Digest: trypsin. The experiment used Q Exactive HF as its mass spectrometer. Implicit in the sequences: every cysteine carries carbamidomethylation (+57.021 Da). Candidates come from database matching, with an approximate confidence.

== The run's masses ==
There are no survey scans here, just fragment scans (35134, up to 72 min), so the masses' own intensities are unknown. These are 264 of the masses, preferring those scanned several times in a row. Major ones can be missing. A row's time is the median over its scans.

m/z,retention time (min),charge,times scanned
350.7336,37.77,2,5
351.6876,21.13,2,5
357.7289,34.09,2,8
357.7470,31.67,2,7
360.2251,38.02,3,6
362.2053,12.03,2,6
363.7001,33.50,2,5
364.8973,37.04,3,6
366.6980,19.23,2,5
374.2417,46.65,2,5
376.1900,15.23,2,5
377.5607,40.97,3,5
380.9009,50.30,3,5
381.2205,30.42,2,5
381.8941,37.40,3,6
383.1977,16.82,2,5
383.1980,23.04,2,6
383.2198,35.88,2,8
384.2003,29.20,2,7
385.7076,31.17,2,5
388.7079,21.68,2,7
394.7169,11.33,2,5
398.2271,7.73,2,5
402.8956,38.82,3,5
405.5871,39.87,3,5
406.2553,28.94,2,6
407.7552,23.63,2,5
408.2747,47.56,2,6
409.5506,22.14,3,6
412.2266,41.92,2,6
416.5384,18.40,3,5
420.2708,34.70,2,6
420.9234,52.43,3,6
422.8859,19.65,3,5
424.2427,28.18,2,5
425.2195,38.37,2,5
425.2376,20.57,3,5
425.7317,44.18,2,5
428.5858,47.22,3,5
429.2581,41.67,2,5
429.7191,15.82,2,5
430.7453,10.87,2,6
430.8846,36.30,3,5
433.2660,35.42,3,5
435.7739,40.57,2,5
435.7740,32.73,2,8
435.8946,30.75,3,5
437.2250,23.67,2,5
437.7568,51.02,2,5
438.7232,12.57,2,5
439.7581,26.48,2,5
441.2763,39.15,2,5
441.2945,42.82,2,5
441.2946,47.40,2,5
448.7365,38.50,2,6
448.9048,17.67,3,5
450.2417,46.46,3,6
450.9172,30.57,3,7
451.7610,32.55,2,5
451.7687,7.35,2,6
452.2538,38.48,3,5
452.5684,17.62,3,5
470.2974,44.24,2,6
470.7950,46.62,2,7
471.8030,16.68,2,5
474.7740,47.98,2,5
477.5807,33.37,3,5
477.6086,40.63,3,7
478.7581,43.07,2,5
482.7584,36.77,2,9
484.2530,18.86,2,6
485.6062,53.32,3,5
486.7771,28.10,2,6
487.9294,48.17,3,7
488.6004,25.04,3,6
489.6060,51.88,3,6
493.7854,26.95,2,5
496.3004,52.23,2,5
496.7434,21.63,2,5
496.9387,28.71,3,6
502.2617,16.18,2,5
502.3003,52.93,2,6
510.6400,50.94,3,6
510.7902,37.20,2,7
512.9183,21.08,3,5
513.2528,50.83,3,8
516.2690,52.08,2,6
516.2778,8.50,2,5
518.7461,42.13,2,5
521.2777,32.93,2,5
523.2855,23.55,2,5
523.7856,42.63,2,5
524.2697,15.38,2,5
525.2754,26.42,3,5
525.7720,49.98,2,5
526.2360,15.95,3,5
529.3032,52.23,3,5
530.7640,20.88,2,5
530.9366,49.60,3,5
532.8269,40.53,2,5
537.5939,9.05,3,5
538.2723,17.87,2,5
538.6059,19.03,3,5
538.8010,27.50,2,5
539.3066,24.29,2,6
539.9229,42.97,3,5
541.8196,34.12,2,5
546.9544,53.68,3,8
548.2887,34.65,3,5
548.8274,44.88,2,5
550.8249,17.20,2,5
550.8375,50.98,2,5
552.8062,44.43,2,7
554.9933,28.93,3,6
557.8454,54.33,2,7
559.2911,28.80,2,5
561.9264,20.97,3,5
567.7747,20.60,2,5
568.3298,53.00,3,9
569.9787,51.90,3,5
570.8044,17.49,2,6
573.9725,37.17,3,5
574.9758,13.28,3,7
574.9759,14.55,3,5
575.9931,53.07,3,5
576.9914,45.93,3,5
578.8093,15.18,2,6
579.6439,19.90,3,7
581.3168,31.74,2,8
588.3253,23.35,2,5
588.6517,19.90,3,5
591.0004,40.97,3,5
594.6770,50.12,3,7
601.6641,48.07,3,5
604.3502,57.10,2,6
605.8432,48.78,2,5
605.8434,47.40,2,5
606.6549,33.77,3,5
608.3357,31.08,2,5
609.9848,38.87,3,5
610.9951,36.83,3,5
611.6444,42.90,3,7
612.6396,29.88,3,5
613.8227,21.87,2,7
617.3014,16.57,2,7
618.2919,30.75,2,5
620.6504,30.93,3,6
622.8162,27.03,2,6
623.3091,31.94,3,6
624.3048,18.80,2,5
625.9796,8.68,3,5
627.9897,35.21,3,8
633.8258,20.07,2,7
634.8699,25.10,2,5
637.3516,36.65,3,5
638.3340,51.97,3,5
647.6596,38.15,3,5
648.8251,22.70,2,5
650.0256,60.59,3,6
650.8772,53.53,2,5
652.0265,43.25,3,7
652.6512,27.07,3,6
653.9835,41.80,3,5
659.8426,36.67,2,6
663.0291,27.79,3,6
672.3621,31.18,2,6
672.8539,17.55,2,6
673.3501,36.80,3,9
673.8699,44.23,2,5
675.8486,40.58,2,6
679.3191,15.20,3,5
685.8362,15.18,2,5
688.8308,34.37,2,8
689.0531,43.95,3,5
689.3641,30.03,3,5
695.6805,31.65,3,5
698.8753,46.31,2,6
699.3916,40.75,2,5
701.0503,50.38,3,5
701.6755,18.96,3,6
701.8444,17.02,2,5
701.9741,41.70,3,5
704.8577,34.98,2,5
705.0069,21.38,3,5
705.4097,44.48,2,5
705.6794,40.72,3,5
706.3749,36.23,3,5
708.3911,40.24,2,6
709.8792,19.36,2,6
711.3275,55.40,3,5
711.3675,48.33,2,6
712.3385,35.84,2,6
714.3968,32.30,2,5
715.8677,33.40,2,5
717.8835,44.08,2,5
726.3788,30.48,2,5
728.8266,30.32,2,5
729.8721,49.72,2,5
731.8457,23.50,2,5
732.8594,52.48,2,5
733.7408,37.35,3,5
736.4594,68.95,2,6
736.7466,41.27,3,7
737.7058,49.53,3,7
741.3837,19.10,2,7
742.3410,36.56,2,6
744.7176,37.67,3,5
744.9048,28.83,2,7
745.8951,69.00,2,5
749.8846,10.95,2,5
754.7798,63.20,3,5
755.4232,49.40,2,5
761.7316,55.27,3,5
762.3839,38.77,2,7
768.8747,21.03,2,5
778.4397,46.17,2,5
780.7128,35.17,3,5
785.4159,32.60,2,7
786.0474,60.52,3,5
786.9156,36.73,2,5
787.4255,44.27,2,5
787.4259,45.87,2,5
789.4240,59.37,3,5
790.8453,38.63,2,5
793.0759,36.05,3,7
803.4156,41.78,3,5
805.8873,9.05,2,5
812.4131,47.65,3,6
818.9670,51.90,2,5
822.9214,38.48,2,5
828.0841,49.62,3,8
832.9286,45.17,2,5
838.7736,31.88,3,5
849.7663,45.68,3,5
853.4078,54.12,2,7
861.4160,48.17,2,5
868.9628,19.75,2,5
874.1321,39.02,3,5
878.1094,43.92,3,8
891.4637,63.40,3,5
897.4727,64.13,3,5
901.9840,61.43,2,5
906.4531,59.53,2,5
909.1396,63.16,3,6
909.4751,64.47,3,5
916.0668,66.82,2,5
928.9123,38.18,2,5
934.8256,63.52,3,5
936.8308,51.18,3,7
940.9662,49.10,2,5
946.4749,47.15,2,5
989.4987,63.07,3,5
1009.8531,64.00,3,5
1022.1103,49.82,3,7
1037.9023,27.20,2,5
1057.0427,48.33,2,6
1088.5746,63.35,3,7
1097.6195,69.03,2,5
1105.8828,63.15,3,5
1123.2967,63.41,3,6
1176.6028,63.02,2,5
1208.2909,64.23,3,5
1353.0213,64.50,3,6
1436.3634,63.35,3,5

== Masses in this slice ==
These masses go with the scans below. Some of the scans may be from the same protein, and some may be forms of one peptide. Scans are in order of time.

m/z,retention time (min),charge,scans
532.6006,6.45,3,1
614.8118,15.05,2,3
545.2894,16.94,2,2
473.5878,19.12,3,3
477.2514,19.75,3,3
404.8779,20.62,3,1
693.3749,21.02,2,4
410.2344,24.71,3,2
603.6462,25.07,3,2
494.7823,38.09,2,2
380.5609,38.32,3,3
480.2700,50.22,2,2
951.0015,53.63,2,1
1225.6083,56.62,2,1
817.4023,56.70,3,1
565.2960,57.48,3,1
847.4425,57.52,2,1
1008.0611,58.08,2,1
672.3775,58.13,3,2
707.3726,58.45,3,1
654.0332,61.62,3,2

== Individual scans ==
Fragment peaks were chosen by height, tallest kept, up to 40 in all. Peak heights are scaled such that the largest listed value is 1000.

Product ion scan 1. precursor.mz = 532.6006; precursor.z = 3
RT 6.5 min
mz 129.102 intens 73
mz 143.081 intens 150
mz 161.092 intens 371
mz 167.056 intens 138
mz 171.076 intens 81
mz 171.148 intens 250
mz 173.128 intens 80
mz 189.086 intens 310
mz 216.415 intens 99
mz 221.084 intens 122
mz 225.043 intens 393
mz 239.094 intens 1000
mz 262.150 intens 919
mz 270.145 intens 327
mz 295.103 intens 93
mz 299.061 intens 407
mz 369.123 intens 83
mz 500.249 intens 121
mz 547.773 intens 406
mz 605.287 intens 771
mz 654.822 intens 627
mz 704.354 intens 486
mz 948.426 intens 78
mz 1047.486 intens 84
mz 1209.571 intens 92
Peptide: STVVDSETGKSKDSR (prob. 0.90)
Fragment ions: a(2) = 161.092, b(2)-H2O = 171.076, b(2) = 189.086, y(2) = 262.150, b(3)-H2O = 270.145, y(10)++ = 547.773, y(11)++ = 605.287, y(12)++ = 654.822, y(13)++ = 704.354, y(11) = 1209.571

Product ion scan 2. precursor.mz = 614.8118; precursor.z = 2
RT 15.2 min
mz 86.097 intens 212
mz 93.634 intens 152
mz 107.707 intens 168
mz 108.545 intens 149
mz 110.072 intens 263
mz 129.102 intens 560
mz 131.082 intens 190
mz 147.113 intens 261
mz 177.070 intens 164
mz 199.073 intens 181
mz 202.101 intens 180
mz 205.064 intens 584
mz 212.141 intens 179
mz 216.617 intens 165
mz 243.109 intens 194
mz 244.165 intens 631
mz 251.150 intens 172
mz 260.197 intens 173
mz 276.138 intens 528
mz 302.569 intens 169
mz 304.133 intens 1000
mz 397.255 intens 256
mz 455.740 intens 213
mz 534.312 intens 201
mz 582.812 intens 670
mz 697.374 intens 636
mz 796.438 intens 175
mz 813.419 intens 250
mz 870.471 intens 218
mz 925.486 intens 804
Peptide: M[+15.9949]GVEVYHHLK (prob. 0.99)
Fragment ions: immonium L/I = 86.097, immonium H = 110.072, y(1)-H2O = 129.102, y(1) = 147.113, a(2) = 177.070, b(2) = 205.064, int(HL) = 251.150, y(2) = 260.197, a(3) = 276.138, b(3) = 304.133, y(3) = 397.255, y(4) = 534.312, p-CH4SO++ = 582.812, y(5) = 697.374, y(6) = 796.438, y(7) = 925.486

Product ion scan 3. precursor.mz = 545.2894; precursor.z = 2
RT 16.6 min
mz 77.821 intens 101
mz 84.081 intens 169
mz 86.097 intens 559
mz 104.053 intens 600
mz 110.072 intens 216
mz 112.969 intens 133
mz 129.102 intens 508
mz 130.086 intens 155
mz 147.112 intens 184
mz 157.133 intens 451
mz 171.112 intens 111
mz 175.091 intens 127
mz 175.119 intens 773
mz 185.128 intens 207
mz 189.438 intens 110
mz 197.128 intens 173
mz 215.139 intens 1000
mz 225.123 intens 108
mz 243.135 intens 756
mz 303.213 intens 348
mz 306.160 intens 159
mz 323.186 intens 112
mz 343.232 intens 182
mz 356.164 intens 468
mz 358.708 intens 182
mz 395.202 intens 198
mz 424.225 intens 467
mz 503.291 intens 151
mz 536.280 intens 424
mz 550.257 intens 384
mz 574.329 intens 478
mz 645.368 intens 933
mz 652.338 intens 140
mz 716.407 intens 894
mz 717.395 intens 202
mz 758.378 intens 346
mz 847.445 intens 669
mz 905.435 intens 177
Peptide: ELMAAAAEKR (prob. 0.95)
Fragment ions: immonium K-NH3 = 84.081, immonium L/I = 86.097, immonium M = 104.053, y(1) = 175.119, a(2) = 215.139, b(2)-H2O = 225.123, b(2) = 243.135, y(2) = 303.213, y(6)++ = 323.186, b(3)-H2O = 356.164, y(7)++ = 358.708, y(8)++ = 424.225, y(4) = 503.291, p-H2O++ = 536.280, y(5) = 574.329, y(6) = 645.368, y(7) = 716.407, y(8) = 847.445

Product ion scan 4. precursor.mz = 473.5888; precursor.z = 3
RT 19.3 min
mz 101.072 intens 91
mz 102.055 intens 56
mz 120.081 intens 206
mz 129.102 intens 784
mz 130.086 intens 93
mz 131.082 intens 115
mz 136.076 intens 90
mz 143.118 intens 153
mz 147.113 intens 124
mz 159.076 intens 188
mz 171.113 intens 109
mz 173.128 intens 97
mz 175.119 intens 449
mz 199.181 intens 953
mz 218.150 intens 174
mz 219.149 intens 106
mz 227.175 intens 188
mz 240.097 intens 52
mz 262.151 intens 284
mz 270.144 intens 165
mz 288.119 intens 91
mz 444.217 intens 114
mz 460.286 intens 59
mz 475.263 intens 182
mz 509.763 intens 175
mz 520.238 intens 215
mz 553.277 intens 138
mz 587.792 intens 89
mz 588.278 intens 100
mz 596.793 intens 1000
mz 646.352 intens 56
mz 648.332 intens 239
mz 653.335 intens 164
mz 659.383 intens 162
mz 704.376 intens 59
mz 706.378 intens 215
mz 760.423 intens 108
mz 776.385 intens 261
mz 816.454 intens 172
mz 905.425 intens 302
Peptide: IISSIEQKEESR (prob. 0.99)
Fragment ions: immonium Q = 101.072, immonium E = 102.055, y(1) = 175.119, a(2) = 199.181, b(2) = 227.175, y(2) = 262.151, y(7)-H2O++ = 444.217, y(8)++ = 509.763, y(4) = 520.238, y(9)++ = 553.277, y(10)-H2O++ = 587.792, y(10)-NH3++ = 588.278, y(10)++ = 596.793, y(5) = 648.332, y(11)++ = 653.335, y(6) = 776.385, y(7) = 905.425

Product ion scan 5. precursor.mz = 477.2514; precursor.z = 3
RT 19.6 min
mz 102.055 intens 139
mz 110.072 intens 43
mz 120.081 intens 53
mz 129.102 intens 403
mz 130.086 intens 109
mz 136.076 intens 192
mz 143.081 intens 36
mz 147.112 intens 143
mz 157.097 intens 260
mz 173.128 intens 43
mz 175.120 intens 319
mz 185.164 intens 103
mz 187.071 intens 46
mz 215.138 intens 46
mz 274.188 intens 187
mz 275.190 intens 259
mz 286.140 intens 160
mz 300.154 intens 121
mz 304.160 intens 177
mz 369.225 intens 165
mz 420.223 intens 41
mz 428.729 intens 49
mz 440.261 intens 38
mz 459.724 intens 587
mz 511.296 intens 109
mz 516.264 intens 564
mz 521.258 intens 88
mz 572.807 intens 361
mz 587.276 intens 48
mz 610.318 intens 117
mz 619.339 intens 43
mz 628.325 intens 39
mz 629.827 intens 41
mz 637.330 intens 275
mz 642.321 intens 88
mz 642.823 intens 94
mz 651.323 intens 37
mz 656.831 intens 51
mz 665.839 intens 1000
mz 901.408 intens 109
Peptide: VGELIGGSQREER (prob. 0.99)
Fragment ions: immonium E = 102.055, a(2) = 129.102, b(2) = 157.097, y(1) = 175.120, int(GE) = 187.071, b(3) = 286.140, int(GEL) = 300.154, y(2) = 304.160, y(8)++ = 459.724, y(9)++ = 516.264, y(10)++ = 572.807, b(12)++ = 628.325, y(11)++ = 637.330, y(12)-H2O++ = 656.831, y(12)++ = 665.839, y(8)-NH3 = 901.408

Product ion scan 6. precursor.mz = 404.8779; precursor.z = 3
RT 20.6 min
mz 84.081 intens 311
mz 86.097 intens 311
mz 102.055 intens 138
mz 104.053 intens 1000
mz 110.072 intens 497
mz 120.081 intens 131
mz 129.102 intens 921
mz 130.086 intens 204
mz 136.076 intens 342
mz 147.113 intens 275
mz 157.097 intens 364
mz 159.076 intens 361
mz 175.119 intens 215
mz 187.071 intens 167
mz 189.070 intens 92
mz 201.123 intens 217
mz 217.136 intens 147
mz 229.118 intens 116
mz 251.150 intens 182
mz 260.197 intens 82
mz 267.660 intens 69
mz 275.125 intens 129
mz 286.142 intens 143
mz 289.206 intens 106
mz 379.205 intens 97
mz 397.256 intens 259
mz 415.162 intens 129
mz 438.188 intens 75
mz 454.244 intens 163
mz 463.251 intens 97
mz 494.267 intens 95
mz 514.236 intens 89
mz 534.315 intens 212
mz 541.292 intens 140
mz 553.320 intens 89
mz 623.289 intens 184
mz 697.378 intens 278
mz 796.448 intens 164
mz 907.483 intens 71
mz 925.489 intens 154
Against scan 2, this peptide measures about 16.00 Da lighter. The peaks in common include that scan's y(1), y(2), y(3), y(4), y(5), y(6) and y(7). Moved by the same mass: that scan's b(2) to 189.070.
Peptide: MGVEVYHHLK (prob. 0.99)
Fragment ions: immonium K-NH3 = 84.081, immonium L/I = 86.097, immonium E = 102.055, immonium M = 104.053, immonium H = 110.072, y(1)-H2O = 129.102, y(1)-NH3 = 130.086, immonium Y = 136.076, y(1) = 147.113, int(GV) = 157.097, b(2) = 189.070, int(VE-CO) = 201.123, int(VE) = 229.118, int(HL) = 251.150, y(2) = 260.197, y(4)++ = 267.660, int(HH) = 275.125, int(GVE) = 286.142, y(3) = 397.256, int(YHH) = 438.188, y(7)-H2O++ = 454.244, y(7)++ = 463.251, y(4) = 534.315, y(9)++ = 541.292, y(5) = 697.378, y(6) = 796.448, y(7)-H2O = 907.483, y(7) = 925.489

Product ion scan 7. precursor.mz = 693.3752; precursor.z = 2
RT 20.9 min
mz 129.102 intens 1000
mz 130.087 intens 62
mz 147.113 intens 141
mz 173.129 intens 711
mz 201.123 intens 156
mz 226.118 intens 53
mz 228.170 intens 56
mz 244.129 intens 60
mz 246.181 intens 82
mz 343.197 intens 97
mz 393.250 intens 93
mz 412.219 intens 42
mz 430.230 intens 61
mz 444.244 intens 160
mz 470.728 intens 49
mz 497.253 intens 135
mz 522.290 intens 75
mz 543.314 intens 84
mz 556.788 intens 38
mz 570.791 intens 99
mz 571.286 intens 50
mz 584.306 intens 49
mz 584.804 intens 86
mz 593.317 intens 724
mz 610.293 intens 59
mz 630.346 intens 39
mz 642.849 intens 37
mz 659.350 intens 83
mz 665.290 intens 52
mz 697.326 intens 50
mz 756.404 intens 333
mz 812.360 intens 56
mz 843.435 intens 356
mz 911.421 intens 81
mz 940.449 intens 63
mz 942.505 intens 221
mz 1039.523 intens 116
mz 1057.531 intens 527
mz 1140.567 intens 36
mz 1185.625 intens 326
Peptide: TVKDVSPHEFVK (prob. 0.99)
Fragment ions: y(1)-H2O = 129.102, y(1)-NH3 = 130.087, y(1) = 147.113, a(2) = 173.129, b(2) = 201.123, y(2)-H2O = 228.170, int(KD) = 244.129, y(2) = 246.181, int(VKD) = 343.197, y(3) = 393.250, int(KDVS) = 430.230, b(4) = 444.244, b(9)++ = 497.253, y(4) = 522.290, b(5) = 543.314, b(10)++ = 570.791, y(10)-H2O++ = 584.306, y(10)-NH3++ = 584.804, y(10)++ = 593.317, b(6) = 630.346, y(11)++ = 642.849, y(5) = 659.350, y(6) = 756.404, y(7) = 843.435, y(8) = 942.505, y(9)-H2O = 1039.523, y(9) = 1057.531, b(10) = 1140.567, y(10) = 1185.625

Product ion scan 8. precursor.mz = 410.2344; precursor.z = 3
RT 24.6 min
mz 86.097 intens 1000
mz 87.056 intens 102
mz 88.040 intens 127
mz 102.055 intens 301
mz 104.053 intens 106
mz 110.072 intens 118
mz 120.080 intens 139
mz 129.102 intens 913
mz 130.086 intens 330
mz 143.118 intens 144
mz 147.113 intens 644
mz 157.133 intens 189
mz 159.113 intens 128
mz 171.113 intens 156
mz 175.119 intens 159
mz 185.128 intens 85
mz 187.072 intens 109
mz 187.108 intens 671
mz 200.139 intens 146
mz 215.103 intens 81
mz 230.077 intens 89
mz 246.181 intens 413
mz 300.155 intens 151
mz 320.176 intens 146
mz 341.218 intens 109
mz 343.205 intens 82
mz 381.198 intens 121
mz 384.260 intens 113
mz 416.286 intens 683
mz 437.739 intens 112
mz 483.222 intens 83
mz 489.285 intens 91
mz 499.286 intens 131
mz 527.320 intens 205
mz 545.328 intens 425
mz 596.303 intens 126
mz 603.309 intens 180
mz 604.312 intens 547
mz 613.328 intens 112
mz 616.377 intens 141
Peptide: AKAIDNAEGLVK (prob. 0.99)
Fragment ions: immonium L/I = 86.097, immonium N = 87.056, immonium D = 88.040, immonium E = 102.055, y(1)-H2O = 129.102, y(1)-NH3 = 130.086, int(GL-CO) = 143.118, y(1) = 147.113, int(AI-CO) = 157.133, int(GL) = 171.113, int(AI) = 185.128, int(EG) = 187.072, b(2) = 200.139, int(DN) = 230.077, y(2) = 246.181, int(AID) = 300.155, y(9)+++ = 320.176, b(4) = 384.260, y(4) = 416.286, b(5) = 499.286, y(5)-H2O = 527.320, y(5) = 545.328, b(6)-NH3 = 596.303, b(6) = 613.328

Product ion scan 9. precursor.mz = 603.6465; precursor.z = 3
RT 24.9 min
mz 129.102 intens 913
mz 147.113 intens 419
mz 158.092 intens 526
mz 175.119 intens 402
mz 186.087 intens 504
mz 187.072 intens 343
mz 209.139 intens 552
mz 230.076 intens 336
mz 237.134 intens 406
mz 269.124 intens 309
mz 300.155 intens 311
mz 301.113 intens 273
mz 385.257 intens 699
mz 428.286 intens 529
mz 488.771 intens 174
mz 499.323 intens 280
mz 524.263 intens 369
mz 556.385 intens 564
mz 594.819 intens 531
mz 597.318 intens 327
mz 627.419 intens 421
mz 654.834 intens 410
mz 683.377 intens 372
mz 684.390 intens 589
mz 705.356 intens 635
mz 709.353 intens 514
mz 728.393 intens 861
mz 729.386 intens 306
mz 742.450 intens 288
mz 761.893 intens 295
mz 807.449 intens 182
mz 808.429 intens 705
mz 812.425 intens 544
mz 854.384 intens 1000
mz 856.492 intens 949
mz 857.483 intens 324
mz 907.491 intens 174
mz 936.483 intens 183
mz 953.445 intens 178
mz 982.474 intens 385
Peptide: HVVGMTGDGVNDAPALKK (prob. 0.90)
Fragment ions: y(1)-H2O = 129.102, y(1) = 147.113, a(2) = 209.139, int(GDG) = 230.076, b(2) = 237.134, int(NDA) = 301.113, b(5) = 524.263, y(5) = 556.385, y(6) = 627.419, y(7) = 742.450, b(9) = 854.384, y(8) = 856.492, b(10) = 953.445

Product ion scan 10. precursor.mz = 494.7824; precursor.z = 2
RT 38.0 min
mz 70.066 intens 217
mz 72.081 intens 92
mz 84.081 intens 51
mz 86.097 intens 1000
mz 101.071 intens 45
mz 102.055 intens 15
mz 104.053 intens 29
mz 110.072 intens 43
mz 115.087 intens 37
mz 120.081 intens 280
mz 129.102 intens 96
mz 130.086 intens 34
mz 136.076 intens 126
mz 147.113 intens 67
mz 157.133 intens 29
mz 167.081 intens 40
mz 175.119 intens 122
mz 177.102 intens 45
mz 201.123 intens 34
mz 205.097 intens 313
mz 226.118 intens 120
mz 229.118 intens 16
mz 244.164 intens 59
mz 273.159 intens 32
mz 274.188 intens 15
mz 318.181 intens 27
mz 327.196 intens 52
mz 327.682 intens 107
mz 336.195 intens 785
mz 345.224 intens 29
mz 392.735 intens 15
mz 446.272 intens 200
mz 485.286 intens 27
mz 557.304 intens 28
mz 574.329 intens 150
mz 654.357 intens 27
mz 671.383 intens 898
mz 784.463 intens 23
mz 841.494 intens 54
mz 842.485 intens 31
Peptide: FGIPQTAVR (prob. 0.99)
Fragment ions: immonium P = 70.066, immonium V = 72.081, immonium L/I = 86.097, immonium Q = 101.071, immonium F = 120.081, y(1) = 175.119, a(2) = 177.102, b(2) = 205.097, int(PQ) = 226.118, y(2) = 274.188, b(3) = 318.181, y(6)-NH3++ = 327.682, y(6)++ = 336.195, y(3) = 345.224, y(7)++ = 392.735, y(4) = 446.272, y(5)-NH3 = 557.304, y(5) = 574.329, y(6)-NH3 = 654.357, y(6) = 671.383, y(7) = 784.463, y(8) = 841.494

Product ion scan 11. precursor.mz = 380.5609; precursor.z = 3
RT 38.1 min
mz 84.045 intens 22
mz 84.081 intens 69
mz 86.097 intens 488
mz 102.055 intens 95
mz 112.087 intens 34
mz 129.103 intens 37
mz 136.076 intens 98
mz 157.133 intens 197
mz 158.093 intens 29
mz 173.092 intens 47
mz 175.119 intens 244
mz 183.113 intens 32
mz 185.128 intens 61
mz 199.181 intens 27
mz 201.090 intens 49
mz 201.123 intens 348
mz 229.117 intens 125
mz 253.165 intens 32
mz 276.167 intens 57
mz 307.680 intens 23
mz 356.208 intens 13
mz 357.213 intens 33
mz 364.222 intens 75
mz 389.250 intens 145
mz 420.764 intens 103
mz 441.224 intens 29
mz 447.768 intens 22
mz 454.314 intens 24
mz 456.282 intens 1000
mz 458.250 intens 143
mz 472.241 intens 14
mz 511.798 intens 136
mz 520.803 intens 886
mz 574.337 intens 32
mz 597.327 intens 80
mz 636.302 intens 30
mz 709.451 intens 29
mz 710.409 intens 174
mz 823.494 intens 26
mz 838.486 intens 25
Peptide: VEAIVR[+14.0157]PWR (prob. 0.30); else another sequence or form (prob. 0.70)
Fragment ions: immonium E-H2O = 84.045, immonium L/I = 86.097, immonium E = 102.055, immonium R-NH3 = 112.087, int(AI-CO) = 157.133, y(1)-NH3 = 158.093, y(1) = 175.119, int(AI) = 185.128, a(2) = 201.123, b(2) = 229.117, y(5)++ = 364.222, y(6)++ = 420.764, y(3)-NH3 = 441.224, y(7)-NH3++ = 447.768, int(AIVR[+14.0157]) = 454.314, y(7)++ = 456.282, y(3) = 458.250, y(8)-H2O++ = 511.798, y(8)++ = 520.803, y(5)-NH3 = 710.409, y(6)-NH3 = 823.494

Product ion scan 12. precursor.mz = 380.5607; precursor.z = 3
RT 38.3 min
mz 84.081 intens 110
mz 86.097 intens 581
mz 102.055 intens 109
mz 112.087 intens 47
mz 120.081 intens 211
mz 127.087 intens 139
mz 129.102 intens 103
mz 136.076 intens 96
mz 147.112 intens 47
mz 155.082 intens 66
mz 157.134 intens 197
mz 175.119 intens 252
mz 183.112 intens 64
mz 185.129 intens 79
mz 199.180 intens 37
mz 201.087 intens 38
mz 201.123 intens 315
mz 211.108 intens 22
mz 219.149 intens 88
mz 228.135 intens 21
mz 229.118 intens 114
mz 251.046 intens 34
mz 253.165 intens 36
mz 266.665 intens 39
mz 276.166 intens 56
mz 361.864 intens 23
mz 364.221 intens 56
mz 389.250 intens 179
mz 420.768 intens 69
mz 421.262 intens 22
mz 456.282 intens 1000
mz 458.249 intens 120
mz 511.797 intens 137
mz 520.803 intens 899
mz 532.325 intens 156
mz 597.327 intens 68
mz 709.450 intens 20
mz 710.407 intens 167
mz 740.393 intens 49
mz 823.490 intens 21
Peptide: VEAIVR[+14.0157]PWR (prob. 0.75); else another sequence or form (prob. 0.25)
Fragment ions: immonium L/I = 86.097, immonium E = 102.055, immonium R-NH3 = 112.087, int(AI-CO) = 157.134, y(1) = 175.119, int(AI) = 185.129, int(EA) = 201.087, a(2) = 201.123, b(2)-H2O = 211.108, b(2) = 229.118, y(5)++ = 364.221, y(6)++ = 420.768, y(7)++ = 456.282, y(3) = 458.249, y(8)-H2O++ = 511.797, y(8)++ = 520.803, y(5)-NH3 = 710.407, y(6)-NH3 = 823.490

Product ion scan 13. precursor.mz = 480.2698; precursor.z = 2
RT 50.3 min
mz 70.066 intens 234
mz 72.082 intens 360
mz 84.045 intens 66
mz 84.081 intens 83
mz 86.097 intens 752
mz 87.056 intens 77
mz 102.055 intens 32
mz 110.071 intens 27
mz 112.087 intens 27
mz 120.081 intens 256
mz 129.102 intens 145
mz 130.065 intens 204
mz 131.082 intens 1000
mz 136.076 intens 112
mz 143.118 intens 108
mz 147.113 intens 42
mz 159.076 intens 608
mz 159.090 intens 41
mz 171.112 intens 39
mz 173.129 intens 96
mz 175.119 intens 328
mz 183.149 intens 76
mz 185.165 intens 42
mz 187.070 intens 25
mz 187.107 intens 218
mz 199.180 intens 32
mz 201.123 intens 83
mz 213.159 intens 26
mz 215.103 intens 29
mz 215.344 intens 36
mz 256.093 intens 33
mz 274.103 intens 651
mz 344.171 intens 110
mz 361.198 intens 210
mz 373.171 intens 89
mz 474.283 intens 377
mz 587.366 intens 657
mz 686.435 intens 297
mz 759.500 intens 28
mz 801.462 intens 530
Peptide: SADVLLWR (prob. 0.99)
Fragment ions: immonium V = 72.082, immonium L/I = 86.097, immonium R-NH3 = 112.087, a(2) = 131.082, b(2) = 159.076, immonium W = 159.090, y(1) = 175.119, int(VL-CO) = 185.165, int(AD) = 187.070, int(DV-CO) = 187.107, int(VL) = 213.159, int(DV) = 215.103, b(3)-H2O = 256.093, b(3) = 274.103, y(2)-NH3 = 344.171, y(2) = 361.198, b(4) = 373.171, y(3) = 474.283, y(4) = 587.366, y(5) = 686.435, y(6) = 801.462

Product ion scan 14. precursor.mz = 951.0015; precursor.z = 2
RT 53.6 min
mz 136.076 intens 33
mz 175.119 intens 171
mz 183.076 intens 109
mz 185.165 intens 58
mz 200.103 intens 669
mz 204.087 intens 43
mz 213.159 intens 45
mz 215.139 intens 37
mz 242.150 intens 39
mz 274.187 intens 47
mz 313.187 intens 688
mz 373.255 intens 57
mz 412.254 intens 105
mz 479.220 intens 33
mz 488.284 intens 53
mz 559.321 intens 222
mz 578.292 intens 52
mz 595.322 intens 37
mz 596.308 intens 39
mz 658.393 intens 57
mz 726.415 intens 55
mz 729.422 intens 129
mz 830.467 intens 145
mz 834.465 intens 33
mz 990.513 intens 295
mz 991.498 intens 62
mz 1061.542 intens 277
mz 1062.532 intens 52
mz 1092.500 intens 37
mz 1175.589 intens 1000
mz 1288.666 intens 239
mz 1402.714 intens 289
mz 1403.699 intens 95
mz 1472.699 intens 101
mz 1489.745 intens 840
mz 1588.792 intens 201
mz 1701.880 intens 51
Peptide: not identified

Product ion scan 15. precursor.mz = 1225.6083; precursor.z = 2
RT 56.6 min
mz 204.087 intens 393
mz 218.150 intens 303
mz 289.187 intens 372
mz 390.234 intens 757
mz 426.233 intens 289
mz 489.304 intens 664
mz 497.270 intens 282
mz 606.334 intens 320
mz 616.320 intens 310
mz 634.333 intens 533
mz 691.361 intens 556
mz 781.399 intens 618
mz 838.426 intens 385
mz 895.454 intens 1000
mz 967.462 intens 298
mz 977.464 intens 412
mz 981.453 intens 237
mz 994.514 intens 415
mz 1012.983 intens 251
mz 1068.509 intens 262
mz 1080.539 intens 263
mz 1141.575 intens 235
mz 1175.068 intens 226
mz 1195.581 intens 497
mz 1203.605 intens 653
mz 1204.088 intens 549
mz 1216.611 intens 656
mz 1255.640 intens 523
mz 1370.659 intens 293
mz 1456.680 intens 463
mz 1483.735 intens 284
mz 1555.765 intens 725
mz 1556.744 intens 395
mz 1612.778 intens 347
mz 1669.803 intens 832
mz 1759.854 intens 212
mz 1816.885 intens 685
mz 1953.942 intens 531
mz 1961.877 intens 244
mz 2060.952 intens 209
Peptide: AP[+15.9949]IQAHFGELDNFVGFSDVTAAK (prob. 0.70); else another sequence or form (prob. 0.30)
Fragment ions: y(2) = 218.150, y(3) = 289.187, y(4) = 390.234, b(4) = 426.233, y(5) = 489.304, b(5) = 497.270, a(6) = 606.334, b(6)-H2O = 616.320, b(6) = 634.333, y(7) = 691.361, b(7) = 781.399, b(8) = 838.426, y(9) = 895.454, b(9) = 967.462, y(18)++ = 977.464, b(18)++ = 981.453, y(10) = 994.514, y(19)++ = 1012.983, y(20)-NH3++ = 1068.509, b(10) = 1080.539, y(11) = 1141.575, b(11) = 1195.581, p-H2O++ = 1216.611, y(12) = 1255.640, y(13) = 1370.659, b(13) = 1456.680, y(14) = 1483.735, b(14) = 1555.765, b(15) = 1612.778, y(16) = 1669.803, b(16) = 1759.854, y(17) = 1816.885, y(18) = 1953.942, b(18) = 1961.877, b(19) = 2060.952

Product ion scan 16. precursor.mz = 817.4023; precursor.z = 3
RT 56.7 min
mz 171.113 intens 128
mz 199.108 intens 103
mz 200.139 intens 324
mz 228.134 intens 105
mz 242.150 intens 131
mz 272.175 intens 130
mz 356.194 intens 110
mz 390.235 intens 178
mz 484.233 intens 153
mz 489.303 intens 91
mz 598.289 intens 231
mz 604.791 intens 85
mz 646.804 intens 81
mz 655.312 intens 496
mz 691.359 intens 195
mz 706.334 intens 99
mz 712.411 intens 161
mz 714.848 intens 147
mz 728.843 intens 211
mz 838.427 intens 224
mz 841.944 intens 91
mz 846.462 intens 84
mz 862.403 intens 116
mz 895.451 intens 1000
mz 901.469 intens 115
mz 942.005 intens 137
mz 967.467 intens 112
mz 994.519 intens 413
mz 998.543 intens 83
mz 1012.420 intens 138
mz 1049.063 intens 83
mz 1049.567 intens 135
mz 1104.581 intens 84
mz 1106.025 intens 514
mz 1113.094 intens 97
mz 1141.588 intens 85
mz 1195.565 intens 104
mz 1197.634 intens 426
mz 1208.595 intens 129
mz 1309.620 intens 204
Peptide: APIQAH[+15.9949]FGELDNFVGFSDVTAAK (prob. 0.25); else AP[+15.9949]IQAHFGELDNFVGFSDVTAAK (prob. 0.15); else another sequence or form (prob. 0.60)
The fragments leave the site open.
Fragment ions, assuming the first: y(2)-H2O = 200.139, int(IQ) = 242.150, y(4) = 390.235, b(9)++ = 484.233, y(5) = 489.303, b(11)++ = 598.289, b(12)-NH3++ = 646.804, b(12)++ = 655.312, y(7) = 691.359, b(13)++ = 728.843, b(8) = 838.427, y(9) = 895.451, b(9) = 967.467, y(10) = 994.519, y(11) = 1141.588, b(11) = 1195.565, b(12) = 1309.620

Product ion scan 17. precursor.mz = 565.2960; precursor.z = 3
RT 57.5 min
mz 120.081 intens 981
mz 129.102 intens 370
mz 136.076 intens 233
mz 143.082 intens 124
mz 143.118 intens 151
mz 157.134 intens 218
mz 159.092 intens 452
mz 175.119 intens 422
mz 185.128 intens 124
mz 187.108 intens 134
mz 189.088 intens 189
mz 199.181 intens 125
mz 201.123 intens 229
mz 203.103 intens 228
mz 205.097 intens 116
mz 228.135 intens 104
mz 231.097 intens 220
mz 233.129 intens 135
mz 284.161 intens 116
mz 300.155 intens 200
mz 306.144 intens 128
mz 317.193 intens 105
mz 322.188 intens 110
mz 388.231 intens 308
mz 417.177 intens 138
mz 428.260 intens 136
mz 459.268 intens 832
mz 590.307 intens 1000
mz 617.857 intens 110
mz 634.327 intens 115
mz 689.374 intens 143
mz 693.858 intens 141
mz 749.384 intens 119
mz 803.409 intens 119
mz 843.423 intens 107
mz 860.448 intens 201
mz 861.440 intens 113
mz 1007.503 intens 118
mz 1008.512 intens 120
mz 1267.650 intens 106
Peptide: STLSNLAFGNVMAAAAR (prob. 0.99)
Fragment ions: immonium F = 120.081, int(AA) = 143.082, int(LA-CO) = 157.134, y(1) = 175.119, int(LA) = 185.128, b(2) = 189.088, int(LS) = 201.123, int(FG) = 205.097, int(NL) = 228.135, b(3)-H2O = 284.161, y(3) = 317.193, y(4) = 388.231, y(5) = 459.268, y(6) = 590.307, y(7) = 689.374, y(8) = 803.409, y(9)-NH3 = 843.423, y(9) = 860.448, y(10) = 1007.503, y(10) isotope = 1008.512

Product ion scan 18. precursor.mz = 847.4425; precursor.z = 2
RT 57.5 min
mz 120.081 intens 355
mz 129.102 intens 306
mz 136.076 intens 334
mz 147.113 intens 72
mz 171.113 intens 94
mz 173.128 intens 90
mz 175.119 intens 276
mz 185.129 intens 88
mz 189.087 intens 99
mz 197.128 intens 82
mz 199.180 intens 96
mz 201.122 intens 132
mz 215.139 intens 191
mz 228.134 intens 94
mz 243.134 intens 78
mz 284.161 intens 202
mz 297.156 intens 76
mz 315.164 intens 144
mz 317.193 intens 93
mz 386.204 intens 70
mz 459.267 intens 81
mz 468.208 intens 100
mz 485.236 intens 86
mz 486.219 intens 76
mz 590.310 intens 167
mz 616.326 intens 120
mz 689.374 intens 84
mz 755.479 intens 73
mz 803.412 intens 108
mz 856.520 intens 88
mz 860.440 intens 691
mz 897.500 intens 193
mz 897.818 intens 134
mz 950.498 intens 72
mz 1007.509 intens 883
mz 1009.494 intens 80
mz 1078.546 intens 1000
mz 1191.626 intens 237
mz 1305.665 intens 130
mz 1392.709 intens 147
The same neutral mass as scan 17, at another charge and at about the same time. Recurring here: scan 17's y(1), y(3), y(5), y(6), y(7), y(8), y(9) and y(10).
Peptide: STLSNLAFGNVMAAAAR (prob. 0.99)
Fragment ions: immonium F = 120.081, int(LS-CO) = 173.128, y(1) = 175.119, int(LA) = 185.129, b(2) = 189.087, int(TL-H2O) = 197.128, int(LS) = 201.122, int(TL) = 215.139, int(NL) = 228.134, b(3)-H2O = 284.161, int(LSN-H2O) = 297.156, int(LSN) = 315.164, y(3) = 317.193, int(SNLA) = 386.204, y(5) = 459.267, b(5)-H2O = 485.236, b(5)-NH3 = 486.219, y(6) = 590.310, b(6) = 616.326, y(7) = 689.374, y(8) = 803.412, y(9) = 860.440, y(10) = 1007.509, y(11) = 1078.546, y(12) = 1191.626, y(13) = 1305.665, y(14) = 1392.709

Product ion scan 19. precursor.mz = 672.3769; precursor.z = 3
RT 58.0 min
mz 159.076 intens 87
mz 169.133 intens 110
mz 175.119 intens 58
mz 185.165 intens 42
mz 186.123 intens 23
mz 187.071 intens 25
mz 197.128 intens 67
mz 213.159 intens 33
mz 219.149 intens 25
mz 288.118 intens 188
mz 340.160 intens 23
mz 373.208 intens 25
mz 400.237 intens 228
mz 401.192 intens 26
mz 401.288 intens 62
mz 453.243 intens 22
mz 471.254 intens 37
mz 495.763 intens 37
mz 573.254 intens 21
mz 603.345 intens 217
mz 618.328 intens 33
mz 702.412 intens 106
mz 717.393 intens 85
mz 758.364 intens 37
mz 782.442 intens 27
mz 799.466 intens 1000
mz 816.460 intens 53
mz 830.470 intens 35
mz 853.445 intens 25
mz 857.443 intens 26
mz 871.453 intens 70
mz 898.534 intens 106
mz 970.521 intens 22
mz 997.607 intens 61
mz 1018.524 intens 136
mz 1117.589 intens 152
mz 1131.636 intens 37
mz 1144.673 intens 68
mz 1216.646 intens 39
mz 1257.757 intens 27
Peptide: TGEIGDGKIFVLPVSDVIR (prob. 0.90)
Fragment ions: b(2) = 159.076, int(PV-CO) = 169.133, y(1) = 175.119, int(VL-CO) = 185.165, int(GK) = 186.123, int(GE) = 187.071, int(PV) = 197.128, int(VL) = 213.159, b(3) = 288.118, b(6) = 573.254, b(8) = 758.364, b(9)-H2O = 853.445, b(9) = 871.453, y(8) = 898.534, y(9) = 997.607, b(10) = 1018.524, b(11) = 1117.589, y(10) = 1144.673, y(11) = 1257.757

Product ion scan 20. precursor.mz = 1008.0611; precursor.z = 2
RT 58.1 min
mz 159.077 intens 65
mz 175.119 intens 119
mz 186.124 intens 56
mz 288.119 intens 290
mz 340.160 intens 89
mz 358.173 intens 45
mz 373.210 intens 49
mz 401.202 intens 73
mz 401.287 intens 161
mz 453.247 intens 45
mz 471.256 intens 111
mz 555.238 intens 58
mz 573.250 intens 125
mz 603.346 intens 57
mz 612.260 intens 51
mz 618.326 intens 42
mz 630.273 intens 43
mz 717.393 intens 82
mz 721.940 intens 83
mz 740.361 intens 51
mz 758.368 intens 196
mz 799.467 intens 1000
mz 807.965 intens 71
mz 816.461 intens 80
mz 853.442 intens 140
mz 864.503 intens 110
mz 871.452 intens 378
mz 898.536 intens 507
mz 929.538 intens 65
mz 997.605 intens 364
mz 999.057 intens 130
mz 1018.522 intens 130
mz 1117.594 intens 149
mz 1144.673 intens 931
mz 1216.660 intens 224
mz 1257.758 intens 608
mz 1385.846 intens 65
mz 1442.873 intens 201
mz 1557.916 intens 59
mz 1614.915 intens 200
The same neutral mass as scan 19, in a different charge state and at about the same time. Recurring here: that scan's b(9), b(10), b(11), y(1), y(8), y(9), y(10) and y(11).
Peptide: TGEIGDGKIFVLPVSDVIR (prob. 0.99)
Fragment ions: b(2) = 159.077, y(1) = 175.119, int(GK) = 186.124, b(3) = 288.119, int(GDGK) = 358.173, a(4) = 373.210, b(4) = 401.202, b(6)-H2O = 555.238, b(6) = 573.250, b(7)-H2O = 612.260, b(7) = 630.273, y(13)++ = 721.940, b(8)-H2O = 740.361, b(8) = 758.368, y(15)++ = 807.965, b(9)-H2O = 853.442, y(16)++ = 864.503, b(9) = 871.452, y(8) = 898.536, y(9) = 997.605, p-H2O++ = 999.057, b(10) = 1018.522, b(11) = 1117.594, y(10) = 1144.673, y(11) = 1257.758, y(12) = 1385.846, y(13) = 1442.873, y(15) = 1614.915

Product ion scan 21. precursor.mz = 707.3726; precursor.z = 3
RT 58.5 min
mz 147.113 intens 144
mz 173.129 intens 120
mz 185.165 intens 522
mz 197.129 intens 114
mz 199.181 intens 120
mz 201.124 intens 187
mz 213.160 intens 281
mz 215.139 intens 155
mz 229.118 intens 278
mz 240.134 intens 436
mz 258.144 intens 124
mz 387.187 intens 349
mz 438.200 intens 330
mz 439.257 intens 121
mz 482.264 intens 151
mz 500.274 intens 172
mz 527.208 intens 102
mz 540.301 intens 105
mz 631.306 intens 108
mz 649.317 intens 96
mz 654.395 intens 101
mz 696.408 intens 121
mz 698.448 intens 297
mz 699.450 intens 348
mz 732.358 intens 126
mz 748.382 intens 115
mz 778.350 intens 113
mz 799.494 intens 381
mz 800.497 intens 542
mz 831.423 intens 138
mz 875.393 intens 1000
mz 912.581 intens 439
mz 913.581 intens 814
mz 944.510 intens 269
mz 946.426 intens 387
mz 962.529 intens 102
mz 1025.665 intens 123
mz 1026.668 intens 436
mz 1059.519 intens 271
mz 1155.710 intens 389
Peptide: LVSEGYVLTVLAPNDEAMAK (prob. 0.90)
Fragment ions: y(1) = 147.113, a(2) = 185.165, y(2)-NH3 = 201.124, b(2) = 213.160, y(8)++ = 438.200, int(PNDEA) = 527.208, b(6)-H2O = 631.306, b(6) = 649.317, b(7) = 748.382, y(7) = 778.350, y(8) = 875.393, b(9)-H2O = 944.510, y(9) = 946.426, b(9) = 962.529, y(10) = 1059.519
Likely also present: GTVEIITPVELIK, 2+, precursor 706.42. Ions: b(3) = 258.144, b(4) = 387.187, b(5) = 500.274, y(6) = 698.448, y(7) = 799.494, y(8) = 912.581, y(9) = 1025.665

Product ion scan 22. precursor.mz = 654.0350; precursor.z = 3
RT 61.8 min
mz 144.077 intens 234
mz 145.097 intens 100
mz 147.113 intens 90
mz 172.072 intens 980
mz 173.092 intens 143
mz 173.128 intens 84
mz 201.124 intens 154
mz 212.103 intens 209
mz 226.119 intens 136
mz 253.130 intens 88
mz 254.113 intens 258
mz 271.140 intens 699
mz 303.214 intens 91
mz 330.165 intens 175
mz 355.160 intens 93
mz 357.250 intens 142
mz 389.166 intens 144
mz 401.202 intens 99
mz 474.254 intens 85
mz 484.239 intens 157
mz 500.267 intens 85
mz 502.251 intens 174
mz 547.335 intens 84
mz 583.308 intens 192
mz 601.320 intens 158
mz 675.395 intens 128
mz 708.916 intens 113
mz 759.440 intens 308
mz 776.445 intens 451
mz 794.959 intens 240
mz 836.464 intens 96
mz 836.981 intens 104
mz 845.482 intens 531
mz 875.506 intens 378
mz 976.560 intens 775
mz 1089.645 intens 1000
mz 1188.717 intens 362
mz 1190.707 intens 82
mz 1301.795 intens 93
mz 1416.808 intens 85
Peptide: NGVTATDLVLTVTQMLRK (prob. 0.99)
Fragment ions: a(2) = 144.077, int(TA-CO) = 145.097, y(1) = 147.113, b(2) = 172.072, int(TA) = 173.092, int(VT-CO) = 173.128, int(VT) = 201.124, b(3)-H2O = 253.130, b(3)-NH3 = 254.113, b(3) = 271.140, y(2) = 303.214, int(TDL) = 330.165, b(4)-NH3 = 355.160, int(TATD) = 389.166, int(ATDL) = 401.202, y(4) = 547.335, y(5) = 675.395, y(12)++ = 708.916, y(13)++ = 759.440, y(6) = 776.445, y(14)++ = 794.959, y(15)++ = 845.482, y(7) = 875.506, y(8) = 976.560, y(9) = 1089.645, y(10) = 1188.717, y(11) = 1301.795

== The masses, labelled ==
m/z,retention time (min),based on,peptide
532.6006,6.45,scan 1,STVVDSETGKSKDSR
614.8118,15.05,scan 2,M[+15.9949]GVEVYHHLK
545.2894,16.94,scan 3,ELMAAAAEKR
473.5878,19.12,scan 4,IISSIEQKEESR
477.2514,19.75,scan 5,VGELIGGSQREER
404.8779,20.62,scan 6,MGVEVYHHLK
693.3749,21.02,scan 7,TVKDVSPHEFVK
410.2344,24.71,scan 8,AKAIDNAEGLVK
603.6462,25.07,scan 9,HVVGMTGDGVNDAPALKK
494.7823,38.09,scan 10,FGIPQTAVR
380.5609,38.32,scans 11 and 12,VEAIVR[+14.0157]PWR (uncertain)
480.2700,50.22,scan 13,SADVLLWR
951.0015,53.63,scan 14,unlabelled
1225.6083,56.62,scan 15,AP[+15.9949]IQAHFGELDNFVGFSDVTAAK (uncertain)
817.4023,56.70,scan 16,APIQAH[+15.9949]FGELDNFVGFSDVTAAK (only a guess)
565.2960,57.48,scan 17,STLSNLAFGNVMAAAAR
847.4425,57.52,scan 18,STLSNLAFGNVMAAAAR
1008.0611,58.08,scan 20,TGEIGDGKIFVLPVSDVIR
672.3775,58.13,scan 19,TGEIGDGKIFVLPVSDVIR
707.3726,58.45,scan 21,LVSEGYVLTVLAPNDEAMAK
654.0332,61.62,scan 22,NGVTATDLVLTVTQMLRK